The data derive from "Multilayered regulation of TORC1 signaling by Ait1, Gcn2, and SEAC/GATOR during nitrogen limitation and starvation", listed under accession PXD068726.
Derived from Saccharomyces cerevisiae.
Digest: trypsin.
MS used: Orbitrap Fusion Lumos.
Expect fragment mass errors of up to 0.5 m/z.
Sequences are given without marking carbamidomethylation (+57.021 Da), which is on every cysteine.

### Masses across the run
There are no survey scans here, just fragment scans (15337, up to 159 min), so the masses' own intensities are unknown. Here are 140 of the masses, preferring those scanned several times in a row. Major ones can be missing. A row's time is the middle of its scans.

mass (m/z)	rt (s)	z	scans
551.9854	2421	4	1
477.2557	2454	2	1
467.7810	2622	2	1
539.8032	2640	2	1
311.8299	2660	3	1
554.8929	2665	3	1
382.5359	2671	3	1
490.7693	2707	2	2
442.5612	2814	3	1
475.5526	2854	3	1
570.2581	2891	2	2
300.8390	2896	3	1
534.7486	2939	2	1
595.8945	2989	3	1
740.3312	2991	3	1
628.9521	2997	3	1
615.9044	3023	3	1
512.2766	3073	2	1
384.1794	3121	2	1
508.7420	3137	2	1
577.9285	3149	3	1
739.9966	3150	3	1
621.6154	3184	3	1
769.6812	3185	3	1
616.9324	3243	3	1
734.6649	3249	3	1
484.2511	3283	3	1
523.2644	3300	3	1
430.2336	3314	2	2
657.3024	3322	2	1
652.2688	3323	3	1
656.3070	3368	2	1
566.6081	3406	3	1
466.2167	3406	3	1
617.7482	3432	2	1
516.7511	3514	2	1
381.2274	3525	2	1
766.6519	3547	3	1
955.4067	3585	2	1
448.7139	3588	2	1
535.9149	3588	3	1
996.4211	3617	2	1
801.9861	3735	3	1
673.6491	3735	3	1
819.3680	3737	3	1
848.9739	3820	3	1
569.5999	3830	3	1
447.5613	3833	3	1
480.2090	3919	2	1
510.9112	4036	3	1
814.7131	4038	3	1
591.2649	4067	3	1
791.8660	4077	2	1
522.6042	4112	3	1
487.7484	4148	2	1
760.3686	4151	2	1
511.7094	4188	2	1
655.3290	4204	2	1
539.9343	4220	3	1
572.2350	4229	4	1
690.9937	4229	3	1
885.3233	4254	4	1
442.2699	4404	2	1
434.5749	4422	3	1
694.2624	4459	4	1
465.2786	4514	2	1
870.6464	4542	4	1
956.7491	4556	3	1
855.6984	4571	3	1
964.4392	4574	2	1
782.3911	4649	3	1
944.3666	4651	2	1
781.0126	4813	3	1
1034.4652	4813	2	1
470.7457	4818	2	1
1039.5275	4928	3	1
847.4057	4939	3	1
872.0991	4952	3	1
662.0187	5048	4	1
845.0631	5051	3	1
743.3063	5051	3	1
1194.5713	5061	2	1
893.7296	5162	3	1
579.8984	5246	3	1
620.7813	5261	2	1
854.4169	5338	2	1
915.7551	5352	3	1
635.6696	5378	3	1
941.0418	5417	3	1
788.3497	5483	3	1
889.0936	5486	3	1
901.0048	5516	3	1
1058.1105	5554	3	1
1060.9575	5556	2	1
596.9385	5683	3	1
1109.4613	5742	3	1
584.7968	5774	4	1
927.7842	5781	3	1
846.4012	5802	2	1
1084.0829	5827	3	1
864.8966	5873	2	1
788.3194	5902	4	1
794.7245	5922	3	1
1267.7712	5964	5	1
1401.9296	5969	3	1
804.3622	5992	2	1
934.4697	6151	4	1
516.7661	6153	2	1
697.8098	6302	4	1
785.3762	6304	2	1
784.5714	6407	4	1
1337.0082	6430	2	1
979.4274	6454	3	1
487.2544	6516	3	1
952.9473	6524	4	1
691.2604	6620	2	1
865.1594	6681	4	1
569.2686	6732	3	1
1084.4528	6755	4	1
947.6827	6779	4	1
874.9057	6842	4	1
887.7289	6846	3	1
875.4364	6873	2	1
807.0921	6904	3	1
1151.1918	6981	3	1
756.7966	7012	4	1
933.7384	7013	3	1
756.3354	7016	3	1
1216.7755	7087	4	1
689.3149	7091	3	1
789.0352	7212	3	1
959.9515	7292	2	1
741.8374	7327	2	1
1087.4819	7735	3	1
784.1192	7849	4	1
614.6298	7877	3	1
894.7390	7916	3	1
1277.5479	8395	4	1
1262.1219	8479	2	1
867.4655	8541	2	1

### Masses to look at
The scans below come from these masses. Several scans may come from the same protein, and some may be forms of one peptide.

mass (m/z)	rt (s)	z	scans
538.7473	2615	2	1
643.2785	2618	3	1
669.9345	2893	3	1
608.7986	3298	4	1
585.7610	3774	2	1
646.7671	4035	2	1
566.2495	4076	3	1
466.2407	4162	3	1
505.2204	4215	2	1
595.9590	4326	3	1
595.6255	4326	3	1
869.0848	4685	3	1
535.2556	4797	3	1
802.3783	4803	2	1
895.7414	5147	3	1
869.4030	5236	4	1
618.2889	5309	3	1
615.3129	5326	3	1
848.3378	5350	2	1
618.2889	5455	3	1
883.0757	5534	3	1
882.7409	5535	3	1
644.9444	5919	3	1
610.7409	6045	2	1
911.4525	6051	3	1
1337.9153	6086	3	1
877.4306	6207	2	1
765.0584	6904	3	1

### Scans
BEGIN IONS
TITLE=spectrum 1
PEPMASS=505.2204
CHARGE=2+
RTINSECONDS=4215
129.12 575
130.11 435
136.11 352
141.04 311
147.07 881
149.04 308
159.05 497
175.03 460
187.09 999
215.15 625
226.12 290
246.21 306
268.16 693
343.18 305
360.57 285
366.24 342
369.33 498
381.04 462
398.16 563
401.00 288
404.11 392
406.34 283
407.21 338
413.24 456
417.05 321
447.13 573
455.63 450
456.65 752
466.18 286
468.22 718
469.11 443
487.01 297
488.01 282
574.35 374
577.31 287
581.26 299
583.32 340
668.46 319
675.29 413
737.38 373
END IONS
Peak annotations:
- y3, 381.04
- y4, 468.22
- y5, 581.26
- y6, 668.46
- b2, 175.03
- y1-H2O, 129.12
- y7-H3PO4, 737.38
- a4, 401.00
- y1 or a2, 147.07
- precursor-H3PO4++, 456.65
First choice: SSS(+79.97)SISSFK - 0.85; else SSSS(+79.97)ISSFK - 0.05
Protein: Repressor of RNA polymerase III transcription MAF1 (MAF1, P41910)

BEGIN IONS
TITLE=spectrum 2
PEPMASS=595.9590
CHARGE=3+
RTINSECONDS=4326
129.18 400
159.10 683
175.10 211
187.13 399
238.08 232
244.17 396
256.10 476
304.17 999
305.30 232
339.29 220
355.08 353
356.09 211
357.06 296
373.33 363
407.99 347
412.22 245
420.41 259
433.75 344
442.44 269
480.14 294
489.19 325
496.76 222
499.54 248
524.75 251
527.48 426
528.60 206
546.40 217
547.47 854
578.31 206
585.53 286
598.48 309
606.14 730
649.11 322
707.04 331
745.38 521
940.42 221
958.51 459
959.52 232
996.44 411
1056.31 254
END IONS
Peak annotations:
- y1, 175.10
- y2, 304.17
- y4, 547.47
- y6, 745.38
- y9, 1056.31
- y10++, 585.53
- y13++, 707.04
- b2, 187.13
- b3-H2O, 256.10
- a2, 159.10
- b4 or y6++, 373.33
First choice: VSSVTAAIGSS(+79.97)PTKDER as its M+1 isotope - 0.90; else VSSVTAAIGS(+79.97)SPTKDER as its M+1 isotope - 0.05
Protein: Cell division control protein 15 (CDC15, P27636)

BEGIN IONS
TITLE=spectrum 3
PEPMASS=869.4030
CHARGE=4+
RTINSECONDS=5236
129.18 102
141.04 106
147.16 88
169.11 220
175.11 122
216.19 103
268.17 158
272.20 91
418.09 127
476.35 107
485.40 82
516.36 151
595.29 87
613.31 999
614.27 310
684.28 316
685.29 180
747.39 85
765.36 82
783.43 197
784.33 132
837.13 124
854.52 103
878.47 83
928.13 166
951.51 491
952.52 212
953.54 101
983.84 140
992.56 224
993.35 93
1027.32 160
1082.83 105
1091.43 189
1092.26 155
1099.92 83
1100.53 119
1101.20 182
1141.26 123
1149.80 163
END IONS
Peak annotations:
- y1, 147.16
- y5, 516.36
- y6, 613.31
- y7, 684.28
- y8, 783.43
- y9, 854.52
- y10, 951.51
- y10++, 476.35
- b4, 418.09
- y1-H2O, 129.18
- y6-H2O, 595.29
- y8-H2O, 765.36
- b17-H3PO4++, 928.13
- b18-H3PO4++, 992.56
- b20-H3PO4++, 1099.92
- a2, 175.11
- b15++ or y16-NH3++, 837.13
- b30+++ or y30+++, 1091.43
- b21-H3PO4++ or y21-H2O++, 1149.80
- y6 isotope, 614.27
- y7 isotope, 685.29
- y10 isotope, 952.52
First choice: AMNTPEGKNESFHDNLS(+79.97)ESQVQPAVAPPNTGK - 0.40; else AMNTPEGKNES(+79.97)FHDNLSESQVQPAVAPPNTGK - 0.30; else AMNTPEGKNESFHDNLSES(+79.97)QVQPAVAPPNTGK - 0.15
Protein: Low-affinity glucose transporter HXT1 (HXT1, P32465)

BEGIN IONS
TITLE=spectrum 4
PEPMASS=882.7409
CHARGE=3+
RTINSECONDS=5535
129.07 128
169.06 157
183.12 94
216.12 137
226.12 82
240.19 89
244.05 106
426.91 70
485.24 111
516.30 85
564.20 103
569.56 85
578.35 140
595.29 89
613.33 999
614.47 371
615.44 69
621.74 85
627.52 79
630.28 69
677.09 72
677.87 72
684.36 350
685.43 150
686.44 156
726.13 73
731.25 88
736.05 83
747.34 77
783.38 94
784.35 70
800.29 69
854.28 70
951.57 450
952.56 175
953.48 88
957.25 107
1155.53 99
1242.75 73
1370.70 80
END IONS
Peak annotations:
- y5, 516.30
- y6, 613.33
- y7, 684.36
- y8, 783.38
- y10, 951.57
- b2, 244.05
- b10++, 627.52
- y1-H2O, 129.07
- y6-H2O, 595.29
- b2-H2O, 226.12
- b10-H3PO4, 1155.53
- b10-H3PO4++, 578.35
- b11-H3PO4++, 621.74
- a2, 216.12
- y6 isotope, 614.47
- y7 isotope, 685.43
- y10 isotope, 952.56
First choice: NESFHDNLS(+79.97)ESQVQPAVAPPNTGK - 0.65; else NES(+79.97)FHDNLSESQVQPAVAPPNTGK - 0.20; else NESFHDNLSES(+79.97)QVQPAVAPPNTGK - 0.10
Protein: Low-affinity glucose transporter HXT1 (HXT1, P32465)

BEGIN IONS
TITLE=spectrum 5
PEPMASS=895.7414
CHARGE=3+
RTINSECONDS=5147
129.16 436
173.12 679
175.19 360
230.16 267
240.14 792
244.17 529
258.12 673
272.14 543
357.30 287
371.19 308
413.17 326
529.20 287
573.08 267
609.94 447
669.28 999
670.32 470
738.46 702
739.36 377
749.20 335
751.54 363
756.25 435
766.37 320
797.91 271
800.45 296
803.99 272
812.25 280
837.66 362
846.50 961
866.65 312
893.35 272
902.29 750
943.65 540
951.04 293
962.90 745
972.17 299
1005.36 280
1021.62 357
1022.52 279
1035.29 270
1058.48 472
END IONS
Peak annotations:
- y1, 175.19
- y2, 272.14
- y3, 371.19
- y6, 669.28
- y15+++, 573.08
- y16++, 902.29
- y17++, 951.04
- y7-H3PO4, 738.46
- y16-H2O++, 893.35
- b3-H3PO4, 258.12
- b4-H3PO4, 357.30
- b6-H3PO4, 529.20
- b17-H3PO4++, 812.25
- y6 isotope, 670.32
- y7-H3PO4 isotope, 739.36
First choice: SS(+79.97)TVTAGTPSSSSSIQYKS(+79.97)PSNVPR - 0.15; else SSTVTAGT(+79.97)PSSSSSIQYKS(+79.97)PSNVPR - 0.10; else S(+79.97)STVTAGTPSSSSSIQYKS(+79.97)PSNVPR - 0.10; else SSTVT(+79.97)AGTPSSSSSIQYKS(+79.97)PSNVPR - 0.05
Protein: Serine/threonine-protein kinase KIC1 (KIC1, P38692), if the peptide is right

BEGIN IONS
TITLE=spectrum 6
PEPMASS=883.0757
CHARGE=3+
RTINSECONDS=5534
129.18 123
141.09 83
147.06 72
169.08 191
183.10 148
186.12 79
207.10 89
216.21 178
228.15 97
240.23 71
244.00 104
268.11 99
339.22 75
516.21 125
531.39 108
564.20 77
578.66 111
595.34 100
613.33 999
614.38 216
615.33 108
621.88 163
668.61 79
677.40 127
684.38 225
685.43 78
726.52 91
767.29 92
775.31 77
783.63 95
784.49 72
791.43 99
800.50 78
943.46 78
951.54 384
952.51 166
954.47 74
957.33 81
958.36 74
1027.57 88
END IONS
Peak annotations:
- y1, 147.06
- y5, 516.21
- y6, 613.33
- y7, 684.38
- y8, 783.63
- y10, 951.54
- b2, 244.00
- b8, 957.33
- y1-H2O, 129.18
- y2-H2O, 186.12
- y6-H2O, 595.34
- b11-H3PO4++, 621.88
- b13-H2O++, 775.31
- a2, 216.21
- y6 isotope, 614.38
- y7 isotope, 685.43
- y10 isotope, 952.51
First choice: NESFHDNLSES(+79.97)QVQPAVAPPNTGK as its M+1 isotope - 0.55; else NESFHDNLS(+79.97)ESQVQPAVAPPNTGK as its M+1 isotope - 0.40
Protein: Low-affinity glucose transporter HXT1 (HXT1, P32465)

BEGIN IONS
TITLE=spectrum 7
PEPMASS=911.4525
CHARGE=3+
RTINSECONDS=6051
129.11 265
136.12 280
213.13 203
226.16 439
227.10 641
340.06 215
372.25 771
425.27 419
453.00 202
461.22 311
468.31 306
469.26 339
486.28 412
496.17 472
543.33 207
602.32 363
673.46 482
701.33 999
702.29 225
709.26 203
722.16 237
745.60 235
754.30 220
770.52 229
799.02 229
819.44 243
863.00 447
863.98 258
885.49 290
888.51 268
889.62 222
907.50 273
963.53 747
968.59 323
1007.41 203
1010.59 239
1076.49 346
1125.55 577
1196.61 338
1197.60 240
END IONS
Peak annotations:
- y3, 372.25
- y4, 486.28
- y7, 819.44
- y9, 963.53
- y10, 1076.49
- b6, 602.32
- b7, 701.33
- b10, 1010.59
- b11, 1125.55
- b12, 1196.61
- b17++, 885.49
- y4-H2O, 468.31
- y4-NH3, 469.26
- y8-H2O, 888.51
- a8, 770.52
- a1 or y1-H2O, 129.11
- imm. Y, 136.12
- b7 isotope, 702.29
- b12 isotope, 1197.60
First choice: RTADGTVPPDDAPEYAIGSGYLNPQK - 0.90
Protein: L-asparaginase 2-3 (ASP3-3, P0CX78)

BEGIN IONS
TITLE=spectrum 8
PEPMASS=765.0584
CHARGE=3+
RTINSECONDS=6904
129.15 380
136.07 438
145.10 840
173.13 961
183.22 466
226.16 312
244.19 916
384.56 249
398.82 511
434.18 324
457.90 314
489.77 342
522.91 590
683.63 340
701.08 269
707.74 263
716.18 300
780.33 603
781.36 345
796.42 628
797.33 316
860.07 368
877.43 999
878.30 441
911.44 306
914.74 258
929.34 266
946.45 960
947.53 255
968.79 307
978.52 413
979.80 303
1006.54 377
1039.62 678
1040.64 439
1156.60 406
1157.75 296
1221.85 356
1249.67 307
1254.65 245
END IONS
Peak annotations:
- y9++, 522.91
- y11, 1254.65
- y19+++, 707.74
- b2, 173.13
- b3, 244.19
- b9, 911.44
- b10, 1039.62
- b12, 1249.67
- y1-H2O, 129.15
- y8-H2O, 929.34
- y9-H3PO4, 946.45
- b3-H2O, 226.16
- a2, 145.10
- b10 isotope, 1040.64
First choice: TAAPGRFPLQPLPSPSST(+79.97)FNK - 0.35; else TAAPGRFPLQPLPSPSS(+79.97)TFNK - 0.25; else TAAPGRFPLQPLPS(+79.97)PSSTFNK - 0.25; else TAAPGRFPLQPLPSPS(+79.97)STFNK - 0.05
Protein: Triacylglycerol lipase 5 (TGL5, Q12043)

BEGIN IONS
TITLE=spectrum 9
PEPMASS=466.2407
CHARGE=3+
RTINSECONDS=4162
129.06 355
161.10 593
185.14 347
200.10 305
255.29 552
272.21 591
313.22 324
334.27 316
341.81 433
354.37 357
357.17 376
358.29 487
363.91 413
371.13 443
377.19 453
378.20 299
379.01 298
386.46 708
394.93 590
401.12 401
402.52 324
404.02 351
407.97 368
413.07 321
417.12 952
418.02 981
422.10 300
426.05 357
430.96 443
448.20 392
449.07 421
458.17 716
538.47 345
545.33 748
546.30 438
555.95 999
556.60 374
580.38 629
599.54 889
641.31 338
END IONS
Peak annotations:
- y2, 272.21
- y3, 371.13
- y5, 545.33
- y7++, 413.07
- a2, 161.10
- y4 or b4, 458.17
First choice: TSLRNS(+79.97)LSSVPR - 0.65; else TS(+79.97)LRNSLSSVPR - 0.15; else TSLRNSLS(+79.97)SVPR - 0.10
Protein: Probable phospholipid-transporting ATPase DNF3 (DNF3, Q12674)

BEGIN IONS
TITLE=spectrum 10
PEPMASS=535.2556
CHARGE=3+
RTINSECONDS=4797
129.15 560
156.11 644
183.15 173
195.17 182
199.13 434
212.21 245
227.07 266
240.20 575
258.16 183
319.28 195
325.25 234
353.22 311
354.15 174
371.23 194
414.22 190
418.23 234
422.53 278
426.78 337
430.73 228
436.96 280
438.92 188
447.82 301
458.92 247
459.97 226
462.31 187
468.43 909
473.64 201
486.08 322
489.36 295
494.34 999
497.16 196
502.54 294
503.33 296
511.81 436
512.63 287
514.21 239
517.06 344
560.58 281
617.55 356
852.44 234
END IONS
Peak annotations:
- y1, 156.11
- y4, 514.21
- y7, 852.44
- y7++, 426.78
- y8++, 517.06
- y9++, 560.58
- y10++, 617.55
- b2, 258.16
- b3, 371.23
- y8-H3PO4++, 468.43
- y9-H3PO4++, 511.81
- b3-H2O, 353.22
- y4-NH3 or b9-H3PO4++, 497.16
First choice: EQLIST(+79.97)PIKDNEH - 0.95
Protein: Serine/threonine-protein kinase KIC1 (KIC1, P38692)

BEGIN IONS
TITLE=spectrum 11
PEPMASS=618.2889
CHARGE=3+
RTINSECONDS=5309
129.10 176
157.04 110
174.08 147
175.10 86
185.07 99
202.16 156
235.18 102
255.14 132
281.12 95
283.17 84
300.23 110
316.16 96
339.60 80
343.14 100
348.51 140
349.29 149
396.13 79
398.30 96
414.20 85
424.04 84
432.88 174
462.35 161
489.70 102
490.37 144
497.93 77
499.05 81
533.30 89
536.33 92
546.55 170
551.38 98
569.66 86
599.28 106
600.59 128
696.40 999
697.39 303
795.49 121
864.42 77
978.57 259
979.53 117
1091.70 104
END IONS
Peak annotations:
- y4, 462.35
- y5, 599.28
- y5++, 300.23
- y6, 696.40
- y7, 795.49
- y7++, 398.30
- y14+++, 551.38
- b2, 202.16
- b3, 316.16
- y8-H3PO4, 864.42
- y8-H3PO4++, 432.88
- y9-H3PO4, 978.57
- y10-H3PO4, 1091.70
- y10-H3PO4++, 546.55
- b2-NH3, 185.07
- a2, 174.08
- y6 isotope, 697.39
- y9-H3PO4 isotope, 979.53
First choice: NSNNSFLNS(+79.97)VPHSVTR - 0.98
Protein: Serine/threonine-protein kinase SKY1 (SKY1, Q03656)

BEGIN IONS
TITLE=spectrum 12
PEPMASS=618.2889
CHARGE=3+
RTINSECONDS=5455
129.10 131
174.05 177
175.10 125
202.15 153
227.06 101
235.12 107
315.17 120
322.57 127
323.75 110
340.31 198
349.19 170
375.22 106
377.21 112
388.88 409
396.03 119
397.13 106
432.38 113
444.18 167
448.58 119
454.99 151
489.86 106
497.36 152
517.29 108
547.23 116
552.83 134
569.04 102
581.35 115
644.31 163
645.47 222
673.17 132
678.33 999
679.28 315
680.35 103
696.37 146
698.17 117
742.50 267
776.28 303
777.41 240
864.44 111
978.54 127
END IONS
Peak annotations:
- y1, 175.10
- y3, 375.22
- y5, 679.28
- y6, 776.28
- y6++, 388.88
- b2, 202.15
- b5, 517.29
- y4-H3PO4, 444.18
- y5-H3PO4, 581.35
- y6-H3PO4, 678.33
- y8-H3PO4, 864.44
- a2, 174.05
- b9++ or y9-H3PO4++, 489.86
- b9 or y9-H3PO4, 978.54
- y5 isotope, 680.35
First choice: NSNNSFLNSVPHS(+79.97)VTR - 0.85; else NSNNSFLNSVPHSVT(+79.97)R - 0.15
Protein: Serine/threonine-protein kinase SKY1 (SKY1, Q03656)

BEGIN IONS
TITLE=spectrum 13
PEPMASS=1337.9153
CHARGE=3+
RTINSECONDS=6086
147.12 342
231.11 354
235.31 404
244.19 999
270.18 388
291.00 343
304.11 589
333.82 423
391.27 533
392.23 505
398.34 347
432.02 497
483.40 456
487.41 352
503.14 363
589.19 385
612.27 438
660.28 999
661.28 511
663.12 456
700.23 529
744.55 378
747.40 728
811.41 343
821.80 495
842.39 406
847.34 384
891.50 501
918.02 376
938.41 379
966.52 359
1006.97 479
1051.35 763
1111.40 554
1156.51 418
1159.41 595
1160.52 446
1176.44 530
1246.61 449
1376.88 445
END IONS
Peak annotations:
- y1, 147.12
- y2, 244.19
- y3, 391.27
- y6, 660.28
- y7, 747.40
- y9, 891.50
- y13, 1246.61
- b10, 1156.51
- y6 isotope, 661.28
First choice: ISFSEYNSNNNTNNSN(+0.98)GNSSNNNNYSGPNGSSPATFPK - 0.25; else ISFSEYN(+0.98)SNNNTNNSNGNSSNNNNYSGPNGSSPATFPK - 0.10; else ISFSEYNSNNNTNNSNGNSSNNN(+0.98)NYSGPNGSSPATFPK - 0.05; else ISFSEYNSNNNTNNSNGNSSNN(+0.98)NNYSGPNGSSPATFPK - 0.05
Protein: Repressor of RNA polymerase III transcription MAF1 (MAF1, P41910), if the peptide is right

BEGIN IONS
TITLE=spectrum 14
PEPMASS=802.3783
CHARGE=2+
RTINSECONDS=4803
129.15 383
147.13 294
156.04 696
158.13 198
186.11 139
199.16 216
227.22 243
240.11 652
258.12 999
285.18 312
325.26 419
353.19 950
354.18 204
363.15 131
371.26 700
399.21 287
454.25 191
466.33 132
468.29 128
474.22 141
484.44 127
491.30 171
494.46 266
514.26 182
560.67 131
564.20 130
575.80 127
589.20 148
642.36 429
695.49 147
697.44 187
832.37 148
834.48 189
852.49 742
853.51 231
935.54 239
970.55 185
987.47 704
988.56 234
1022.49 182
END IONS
Same neutral mass as scan 10, at another charge and at about the same time. Recurring here: that scan's b2, b3, y1, y4 and y7.
Peak annotations:
- y1, 156.04
- y2, 285.18
- y3, 399.21
- y4, 514.26
- y5, 642.36
- y7, 852.49
- b2, 258.12
- b3, 371.26
- b4, 484.44
- y7-H2O, 834.48
- y8-H3PO4, 935.54
- y8-H3PO4++, 468.29
- y9-H3PO4, 1022.49
- b2-H2O, 240.11
- b3-H2O, 353.19
- b4-H2O, 466.33
- b7-NH3, 832.37
- y7 isotope, 853.51
First choice: EQLIST(+79.97)PIKDNEH - 0.98
Protein: Serine/threonine-protein kinase KIC1 (KIC1, P38692)

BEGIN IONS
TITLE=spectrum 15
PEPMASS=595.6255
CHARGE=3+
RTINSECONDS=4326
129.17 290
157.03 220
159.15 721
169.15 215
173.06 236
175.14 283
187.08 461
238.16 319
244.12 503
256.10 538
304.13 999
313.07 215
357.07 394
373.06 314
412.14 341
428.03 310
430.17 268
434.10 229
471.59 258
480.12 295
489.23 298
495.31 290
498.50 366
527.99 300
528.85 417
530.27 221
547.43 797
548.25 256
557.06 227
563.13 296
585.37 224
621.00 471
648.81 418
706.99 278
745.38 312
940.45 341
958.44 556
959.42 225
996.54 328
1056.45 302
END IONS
Peak annotations:
- y1, 175.14
- y2, 304.13
- y4, 547.43
- y6, 745.38
- y9, 1056.45
- y9++, 528.85
- y10++, 585.37
- y11++, 621.00
- y13++, 706.99
- b2, 187.08
- y1-H2O, 157.03
- y4-NH3, 530.27
- b2-H2O, 169.15
- b3-H2O, 256.10
- a2, 159.15
- b4 or y6++, 373.06
- y13+++ or b11-H3PO4++, 471.59
- precursor-H3PO4+++, 563.13
- y4 isotope, 548.25
First choice: VSSVTAAIGSS(+79.97)PTKDER - 0.80; else VSSVTAAIGS(+79.97)SPTKDER - 0.15
Protein: Cell division control protein 15 (CDC15, P27636)

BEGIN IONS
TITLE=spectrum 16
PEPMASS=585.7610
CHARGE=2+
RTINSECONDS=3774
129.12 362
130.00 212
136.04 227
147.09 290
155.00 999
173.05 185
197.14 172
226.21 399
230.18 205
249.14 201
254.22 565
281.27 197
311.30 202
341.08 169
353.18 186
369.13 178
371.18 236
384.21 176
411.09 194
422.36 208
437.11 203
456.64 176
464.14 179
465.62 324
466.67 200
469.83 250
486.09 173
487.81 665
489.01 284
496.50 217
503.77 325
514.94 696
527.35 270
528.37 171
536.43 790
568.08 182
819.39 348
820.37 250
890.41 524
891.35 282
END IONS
Peak annotations:
- y1, 147.09
- y7, 819.39
- y8, 890.41
- b2, 281.27
- y1-H2O, 129.12
- y3-H2O, 371.18
- b3-H3PO4, 254.22
- b4-H3PO4, 341.08
- a4, 411.09
- precursor-H3PO4++, 536.43
- y8 isotope, 891.35
First choice: S(+79.97)IASNDNEIK - 0.99
Protein: Serine/threonine-protein kinase KIC1 (KIC1, P38692)

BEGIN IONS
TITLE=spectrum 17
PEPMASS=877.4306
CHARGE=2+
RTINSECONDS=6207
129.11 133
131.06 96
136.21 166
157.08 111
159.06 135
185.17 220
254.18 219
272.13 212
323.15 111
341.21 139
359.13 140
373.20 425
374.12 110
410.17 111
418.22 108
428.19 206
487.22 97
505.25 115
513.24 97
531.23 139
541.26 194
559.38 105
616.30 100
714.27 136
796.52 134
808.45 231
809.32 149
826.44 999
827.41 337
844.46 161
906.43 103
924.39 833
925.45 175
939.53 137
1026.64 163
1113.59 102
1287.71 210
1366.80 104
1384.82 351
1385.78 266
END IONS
Peak annotations:
- y3, 373.20
- y6, 714.27
- y8, 924.39
- b2, 159.06
- b3, 272.13
- y1-H2O, 157.08
- y6-H3PO4, 616.30
- y8-H3PO4, 826.44
- y8-H2O, 906.43
- y9-H3PO4, 939.53
- y10-H3PO4, 1026.64
- y11-H3PO4, 1113.59
- y13-H3PO4, 1287.71
- y14-H3PO4, 1384.82
- b3-H2O, 254.18
- a2, 131.06
- a4, 341.21
- a5, 428.19
- y3 isotope, 374.12
- y8 isotope, 925.45
- y14-H3PO4 isotope, 1385.78
First choice: SAIPSSSSLPLSSS(+79.97)PTR - 0.85; else SAIPSSSSLPLSS(+79.97)SPTR - 0.05; else SAIPSSSSLPLS(+79.97)SSPTR - 0.05
Protein: Cell division control protein 15 (CDC15, P27636)

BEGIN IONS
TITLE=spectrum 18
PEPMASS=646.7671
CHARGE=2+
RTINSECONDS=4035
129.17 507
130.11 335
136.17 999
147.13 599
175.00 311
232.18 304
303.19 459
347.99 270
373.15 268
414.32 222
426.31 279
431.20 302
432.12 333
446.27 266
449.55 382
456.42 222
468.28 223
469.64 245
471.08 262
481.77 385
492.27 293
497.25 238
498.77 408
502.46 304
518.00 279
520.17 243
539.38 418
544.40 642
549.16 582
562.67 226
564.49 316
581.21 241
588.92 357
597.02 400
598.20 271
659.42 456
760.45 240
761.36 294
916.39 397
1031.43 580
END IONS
Peak annotations:
- y1, 175.00
- y2, 232.18
- y3, 303.19
- y4, 431.20
- y5, 544.40
- y6, 659.42
- y7, 760.45
- b3, 446.27
- y4-NH3, 414.32
- y9-H3PO4, 916.39
- y10-H3PO4, 1031.43
- b3-H3PO4, 347.99
First choice: YDS(+79.97)STDLQAGR - 0.75; else YDSS(+79.97)TDLQAGR - 0.20
Protein: Protein SQS1 (SQS1, P53866)

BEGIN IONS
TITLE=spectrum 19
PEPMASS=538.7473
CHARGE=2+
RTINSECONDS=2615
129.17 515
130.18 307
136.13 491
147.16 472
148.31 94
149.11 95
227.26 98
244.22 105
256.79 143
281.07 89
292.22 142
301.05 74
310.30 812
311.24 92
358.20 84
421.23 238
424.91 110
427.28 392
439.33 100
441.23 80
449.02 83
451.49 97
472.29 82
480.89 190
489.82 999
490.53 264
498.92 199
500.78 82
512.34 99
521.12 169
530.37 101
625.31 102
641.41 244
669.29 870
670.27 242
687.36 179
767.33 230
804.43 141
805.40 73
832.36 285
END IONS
Peak annotations:
- y1, 147.16
- y2, 310.30
- y3, 439.33
- b2, 244.22
- b3, 358.20
- b6, 767.33
- y1-H2O, 129.17
- y2-H2O, 292.22
- y3-H2O, 421.23
- b2-NH3, 227.26
- b4-H3PO4, 427.28
- b6-H3PO4, 669.29
- b7-H3PO4, 832.36
- precursor-H3PO4++, 489.82
- imm. Y, 136.13
- b6-H3PO4 isotope, 670.27
First choice: SRNS(+79.97)IEYK - 0.95
Protein: Probable phospholipid-transporting ATPase DNF3 (DNF3, Q12674)

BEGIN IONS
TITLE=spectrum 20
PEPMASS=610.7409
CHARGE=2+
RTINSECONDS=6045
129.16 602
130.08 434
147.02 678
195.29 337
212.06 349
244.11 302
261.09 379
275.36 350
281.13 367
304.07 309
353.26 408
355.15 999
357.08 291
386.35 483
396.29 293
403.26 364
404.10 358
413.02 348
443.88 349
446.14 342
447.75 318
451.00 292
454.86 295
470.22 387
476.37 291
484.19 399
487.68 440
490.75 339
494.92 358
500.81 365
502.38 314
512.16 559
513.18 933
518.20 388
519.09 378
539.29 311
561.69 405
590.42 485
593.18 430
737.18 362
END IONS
Peak annotations:
- y1, 147.02
- y2, 275.36
- y4, 590.42
- y5, 737.18
- b4, 484.19
- precursor-H3PO4++, 561.69
First choice: DS(+79.97)NSFWEQK - 0.75; else DSNS(+79.97)FWEQK - 0.20
Protein: Repressor of RNA polymerase III transcription MAF1 (MAF1, P41910)

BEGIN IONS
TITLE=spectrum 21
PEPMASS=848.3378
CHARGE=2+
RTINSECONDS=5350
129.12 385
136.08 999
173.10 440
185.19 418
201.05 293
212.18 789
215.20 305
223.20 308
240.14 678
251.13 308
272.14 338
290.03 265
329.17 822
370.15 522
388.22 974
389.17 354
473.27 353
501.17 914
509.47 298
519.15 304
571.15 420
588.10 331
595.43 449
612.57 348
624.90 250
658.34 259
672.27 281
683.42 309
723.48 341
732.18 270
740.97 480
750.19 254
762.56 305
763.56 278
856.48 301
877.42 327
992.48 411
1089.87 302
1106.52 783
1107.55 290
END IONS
Peak annotations:
- y3, 290.03
- y13++, 723.48
- b2, 251.13
- b3, 388.22
- b4, 501.17
- b8, 877.42
- b9, 992.48
- b10, 1106.52
- y2-H2O, 185.19
- b3-H2O, 370.15
- b6-NH3, 658.34
- a2, 223.20
- a4, 473.27
- b3 isotope, 389.17
- b10 isotope, 1107.55
First choice: YSHLSSSDDNY(+79.97)GSLA - 0.90; else YSHLSSSDDNYGS(+79.97)LA - 0.05
Protein: Protein SNA2 (SNA2, P56508)

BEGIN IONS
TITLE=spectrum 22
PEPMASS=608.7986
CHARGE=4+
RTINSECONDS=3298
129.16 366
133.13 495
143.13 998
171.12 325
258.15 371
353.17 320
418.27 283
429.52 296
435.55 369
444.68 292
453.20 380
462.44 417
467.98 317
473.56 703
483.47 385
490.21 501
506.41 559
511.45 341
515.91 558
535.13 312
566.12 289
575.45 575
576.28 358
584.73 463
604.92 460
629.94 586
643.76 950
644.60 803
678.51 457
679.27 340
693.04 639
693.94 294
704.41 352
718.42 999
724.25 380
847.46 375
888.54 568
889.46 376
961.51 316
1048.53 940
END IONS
Peak annotations:
- y4, 490.21
- y6, 704.41
- y8, 888.54
- y8++, 444.68
- y9, 1048.53
- b11++, 693.04
- b10-H3PO4++, 575.45
- b11-H3PO4++, 643.76
- b11-H3PO4+++, 429.52
- a1 or y1-H2O, 129.16
- b3-H3PO4 or y6++, 353.17
- b8-H3PO4++ or b11+++, 462.44
- precursor-H3PO4++++, 584.73
- y8 isotope, 889.46
First choice: RLT(+79.97)VSNNRPEHCPSTITNQK - 0.55; else RLTVS(+79.97)NNRPEHCPSTITNQK - 0.35
Protein: Serine/threonine-protein kinase KIC1 (KIC1, P38692)

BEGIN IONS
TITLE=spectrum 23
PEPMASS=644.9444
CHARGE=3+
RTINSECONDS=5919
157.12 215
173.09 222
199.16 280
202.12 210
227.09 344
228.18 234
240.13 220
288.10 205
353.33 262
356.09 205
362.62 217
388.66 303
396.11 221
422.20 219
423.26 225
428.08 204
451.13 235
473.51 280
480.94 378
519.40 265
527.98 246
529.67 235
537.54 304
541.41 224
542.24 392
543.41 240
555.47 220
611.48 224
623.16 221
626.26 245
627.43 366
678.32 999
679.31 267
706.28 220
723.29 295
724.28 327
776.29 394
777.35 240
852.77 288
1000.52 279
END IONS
Peak annotations:
- y2, 356.09
- y4, 542.24
- y6, 776.29
- y6++, 388.66
- b2, 202.12
- b11++, 627.43
- y1-H2O, 157.12
- y6-H3PO4, 678.32
- b9-H3PO4++, 480.94
- a3, 288.10
- b9++ or y9-H2O++, 529.67
First choice: NSNNS(+79.97)FLNSVPHSVT(+79.97)R - 0.50; else NS(+79.97)NNSFLNSVPHSVT(+79.97)R - 0.10; else NSNNSFLNS(+79.97)VPHSVT(+79.97)R - 0.10; else NSNNS(+79.97)FLNSVPHS(+79.97)VTR - 0.10
Protein: Serine/threonine-protein kinase SKY1 (SKY1, Q03656)

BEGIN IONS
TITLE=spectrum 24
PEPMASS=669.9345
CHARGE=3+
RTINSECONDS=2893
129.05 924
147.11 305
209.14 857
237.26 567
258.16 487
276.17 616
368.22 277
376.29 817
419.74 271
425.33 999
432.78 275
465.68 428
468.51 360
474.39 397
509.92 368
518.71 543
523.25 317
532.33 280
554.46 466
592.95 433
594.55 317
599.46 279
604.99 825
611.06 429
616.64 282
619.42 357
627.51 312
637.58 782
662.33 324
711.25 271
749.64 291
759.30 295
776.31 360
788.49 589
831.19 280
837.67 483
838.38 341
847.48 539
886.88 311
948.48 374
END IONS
Peak annotations:
- y1, 147.11
- y2, 276.17
- b2, 237.26
- b7++, 425.33
- b9++, 532.33
- y1-H2O, 129.05
- y6-H3PO4, 662.33
- y7-H3PO4, 776.31
- b7-H2O, 831.19
- b7-H3PO4++, 376.29
- b8-H3PO4++, 432.78
- b10-H3PO4++, 518.71
- a2, 209.14
- precursor-H3PO4+++, 637.58
First choice: HVSRSS(+79.97)DITANDS(+79.97)SDEK - 0.20; else HVSRS(+79.97)SDITANDS(+79.97)SDEK - 0.15; else HVSRSS(+79.97)DITANDSS(+79.97)DEK - 0.15; else HVSRS(+79.97)SDITANDSS(+79.97)DEK - 0.15
Protein: Serine/threonine-protein kinase SKY1 (SKY1, Q03656), if the peptide is right

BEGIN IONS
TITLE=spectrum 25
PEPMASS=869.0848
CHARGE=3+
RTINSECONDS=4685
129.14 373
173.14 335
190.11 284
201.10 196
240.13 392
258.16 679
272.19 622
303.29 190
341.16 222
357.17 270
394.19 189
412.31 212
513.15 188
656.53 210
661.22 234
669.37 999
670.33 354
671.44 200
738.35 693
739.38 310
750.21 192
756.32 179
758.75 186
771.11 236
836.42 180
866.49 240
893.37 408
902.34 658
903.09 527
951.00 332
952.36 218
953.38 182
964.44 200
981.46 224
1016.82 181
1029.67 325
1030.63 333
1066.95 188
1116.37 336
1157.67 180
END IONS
Peak annotations:
- y2, 272.19
- y6, 669.37
- y7, 836.42
- y8, 964.44
- y16++, 902.34
- y17++, 951.00
- y21++, 1116.37
- y7-H3PO4, 738.35
- y8-H3PO4, 866.49
- y10-H3PO4, 1157.67
- y18-H3PO4++, 952.36
- y21-H3PO4++, 1066.95
- b3-H2O, 258.16
- b4-H2O, 357.17
- y9-H3PO4 or y19++, 1029.67
- y6 isotope, 670.33
- y7-H3PO4 isotope, 739.38
First choice: SSTVTAGTPSSSSSIQYKS(+79.97)PSNVPR - 0.85
Protein: Serine/threonine-protein kinase KIC1 (KIC1, P38692)

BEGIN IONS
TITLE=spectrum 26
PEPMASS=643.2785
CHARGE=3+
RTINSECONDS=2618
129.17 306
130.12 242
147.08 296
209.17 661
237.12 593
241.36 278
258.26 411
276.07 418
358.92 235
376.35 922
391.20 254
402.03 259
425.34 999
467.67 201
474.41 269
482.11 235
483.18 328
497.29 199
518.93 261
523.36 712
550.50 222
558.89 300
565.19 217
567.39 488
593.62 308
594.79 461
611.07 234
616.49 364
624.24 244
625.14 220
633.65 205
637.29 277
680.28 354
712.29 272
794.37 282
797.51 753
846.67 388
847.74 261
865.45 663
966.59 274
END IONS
Peak annotations:
- y1, 147.08
- y2, 276.07
- y3, 391.20
- y5, 565.19
- y6, 680.28
- y7, 794.37
- y8, 865.45
- y9, 966.59
- y15++, 846.67
- b2, 237.12
- b5, 567.39
- b7++, 425.34
- b8++, 482.11
- b16+++, 594.79
- y1-H2O, 129.17
- y15-H3PO4++, 797.51
- b7-H3PO4++, 376.35
- b9-H2O++, 523.36
- b10-H3PO4++, 518.93
- b12-H3PO4++, 633.65
- a2, 209.17
- precursor-H3PO4+++, 611.07
- precursor-H2O+++, 637.29
First choice: HVSRSS(+79.97)DITANDSSDEK - 0.40; else HVSRS(+79.97)SDITANDSSDEK - 0.35; else HVS(+79.97)RSSDITANDSSDEK - 0.25
Protein: Serine/threonine-protein kinase SKY1 (SKY1, Q03656)

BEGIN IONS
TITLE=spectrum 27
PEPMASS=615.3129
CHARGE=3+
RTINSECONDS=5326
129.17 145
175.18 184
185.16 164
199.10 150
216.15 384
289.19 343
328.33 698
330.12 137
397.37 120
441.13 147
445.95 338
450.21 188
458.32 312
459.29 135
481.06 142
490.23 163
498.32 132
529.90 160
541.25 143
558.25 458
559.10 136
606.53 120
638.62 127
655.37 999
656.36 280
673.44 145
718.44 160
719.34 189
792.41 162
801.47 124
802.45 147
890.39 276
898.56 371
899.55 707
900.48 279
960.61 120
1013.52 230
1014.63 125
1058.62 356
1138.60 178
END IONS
Peak annotations:
- y1, 175.18
- y2, 289.19
- y5, 558.25
- y6, 655.37
- y6++, 328.33
- b6, 718.44
- b8, 890.39
- b8++, 445.95
- y5-NH3, 541.25
- b8-H3PO4, 792.41
- b10-H2O++, 529.90
- y5 isotope, 559.10
- y6 isotope, 656.36
First choice: LLRS(+79.97)PAGDVSLPPGDNR - 0.90
Protein: Protein NBA1 (NBA1, Q08229)

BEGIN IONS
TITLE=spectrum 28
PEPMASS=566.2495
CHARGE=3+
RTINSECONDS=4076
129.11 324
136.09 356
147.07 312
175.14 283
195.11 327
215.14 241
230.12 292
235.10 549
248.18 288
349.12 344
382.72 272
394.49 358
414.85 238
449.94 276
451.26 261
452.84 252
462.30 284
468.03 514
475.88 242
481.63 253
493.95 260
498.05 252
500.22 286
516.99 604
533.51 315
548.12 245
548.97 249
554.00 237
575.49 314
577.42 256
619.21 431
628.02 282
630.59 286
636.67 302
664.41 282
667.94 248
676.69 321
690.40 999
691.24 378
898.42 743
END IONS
Peak annotations:
- y1, 147.07
- y2, 248.18
- y3, 349.12
- y3++, 175.14
- y4, 462.30
- y7, 690.40
- b2, 230.12
- y1-H2O, 129.11
- precursor-H3PO4+++, 533.51
- y7 isotope, 691.24
First choice: TQS(+79.97)SKDS(+79.97)IGGNITTK - 0.25; else TQS(+79.97)S(+79.97)KDSIGGNITTK - 0.20; else T(+79.97)QSSKDS(+79.97)IGGNITTK - 0.15; else TQSS(+79.97)KDS(+79.97)IGGNITTK - 0.15
Protein: Probable phospholipid-transporting ATPase DNF3 (DNF3, Q12674), if the peptide is right

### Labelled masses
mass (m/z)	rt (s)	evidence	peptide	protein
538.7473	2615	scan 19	SRNS(+79.97)IEYK	DNF3
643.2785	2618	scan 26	HVSRSS(+79.97)DITANDSSDEK (site uncertain)	SKY1
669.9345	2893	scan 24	HVSRSS(+79.97)DITANDS(+79.97)SDEK (only a guess)	SKY1, if the peptide is right
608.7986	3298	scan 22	RLT(+79.97)VSNNRPEHCPSTITNQK (site uncertain)	KIC1
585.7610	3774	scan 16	S(+79.97)IASNDNEIK	KIC1
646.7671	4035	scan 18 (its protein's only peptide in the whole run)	YDS(+79.97)STDLQAGR (site uncertain)	SQS1 (rests on one peptide)
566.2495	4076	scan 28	TQS(+79.97)SKDS(+79.97)IGGNITTK (only a guess)	DNF3, if the peptide is right
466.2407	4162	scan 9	TSLRNS(+79.97)LSSVPR (site uncertain)	DNF3
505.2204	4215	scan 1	SSS(+79.97)SISSFK (site uncertain)	MAF1
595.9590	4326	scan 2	VSSVTAAIGSS(+79.97)PTKDER as its M+1 isotope (site uncertain)	CDC15
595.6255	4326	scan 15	VSSVTAAIGSS(+79.97)PTKDER (site uncertain)	CDC15
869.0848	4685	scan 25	SSTVTAGTPSSSSSIQYKS(+79.97)PSNVPR	KIC1
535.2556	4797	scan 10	EQLIST(+79.97)PIKDNEH	KIC1
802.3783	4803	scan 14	EQLIST(+79.97)PIKDNEH	KIC1
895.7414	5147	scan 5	SS(+79.97)TVTAGTPSSSSSIQYKS(+79.97)PSNVPR (only a guess)	KIC1, if the peptide is right
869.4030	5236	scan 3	AMNTPEGKNESFHDNLS(+79.97)ESQVQPAVAPPNTGK (site uncertain)	HXT1
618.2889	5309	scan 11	NSNNSFLNS(+79.97)VPHSVTR	SKY1
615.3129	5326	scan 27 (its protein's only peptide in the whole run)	LLRS(+79.97)PAGDVSLPPGDNR	NBA1 (rests on one peptide)
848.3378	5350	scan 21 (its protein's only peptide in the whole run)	YSHLSSSDDNY(+79.97)GSLA (site uncertain)	SNA2 (rests on one peptide)
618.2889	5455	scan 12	NSNNSFLNSVPHS(+79.97)VTR (site uncertain)	SKY1
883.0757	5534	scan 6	NESFHDNLSES(+79.97)QVQPAVAPPNTGK as its M+1 isotope (site uncertain)	HXT1
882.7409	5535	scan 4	NESFHDNLS(+79.97)ESQVQPAVAPPNTGK (site uncertain)	HXT1
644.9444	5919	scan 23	NSNNS(+79.97)FLNSVPHSVT(+79.97)R (site uncertain)	SKY1
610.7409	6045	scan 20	DS(+79.97)NSFWEQK (site uncertain)	MAF1
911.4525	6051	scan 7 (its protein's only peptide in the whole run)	RTADGTVPPDDAPEYAIGSGYLNPQK	ASP3-3 (rests on one peptide)
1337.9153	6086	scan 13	ISFSEYNSNNNTNNSN(+0.98)GNSSNNNNYSGPNGSSPATFPK (only a guess)	MAF1, if the peptide is right
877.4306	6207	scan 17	SAIPSSSSLPLSSS(+79.97)PTR (site uncertain)	CDC15
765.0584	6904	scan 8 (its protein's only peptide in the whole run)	TAAPGRFPLQPLPSPSST(+79.97)FNK (site uncertain)	TGL5 (rests on one peptide)

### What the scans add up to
- Scans 1 and 20: 2 peptides of Repressor of RNA polymerase III transcription MAF1 (MAF1, P41910). These scans cover residues 89-97 and 177-185 of its 395 residues. Scan 13 may belong here too.
- Scans 2, 15 and 17: 2 peptides of Cell division control protein 15 (CDC15, P27636). These scans cover residues 549-565 and 936-952 of its 974 residues.
- Scans 3, 4 and 6: 2 peptides of Low-affinity glucose transporter HXT1 (HXT1, P32465). These scans cover residues 28-59 of its 570 residues.
- Scans 9 and 19: 2 peptides of Probable phospholipid-transporting ATPase DNF3 (DNF3, Q12674). These scans cover residues 658-665 and 895-906 of its 1656 residues. Scan 28 may belong here too.
- Scans 10, 14, 16, 22 and 25: 4 peptides of Serine/threonine-protein kinase KIC1 (KIC1, P38692). These scans cover residues 337-346, 618-662 and 1068-1080 of its 1080 residues. Scan 5 may belong here too.
- Scans 11, 12, 23 and 26: 2 peptides of Serine/threonine-protein kinase SKY1 (SKY1, Q03656). These scans cover residues 330-346 and 441-456 of its 742 residues. Scan 24 may belong here too.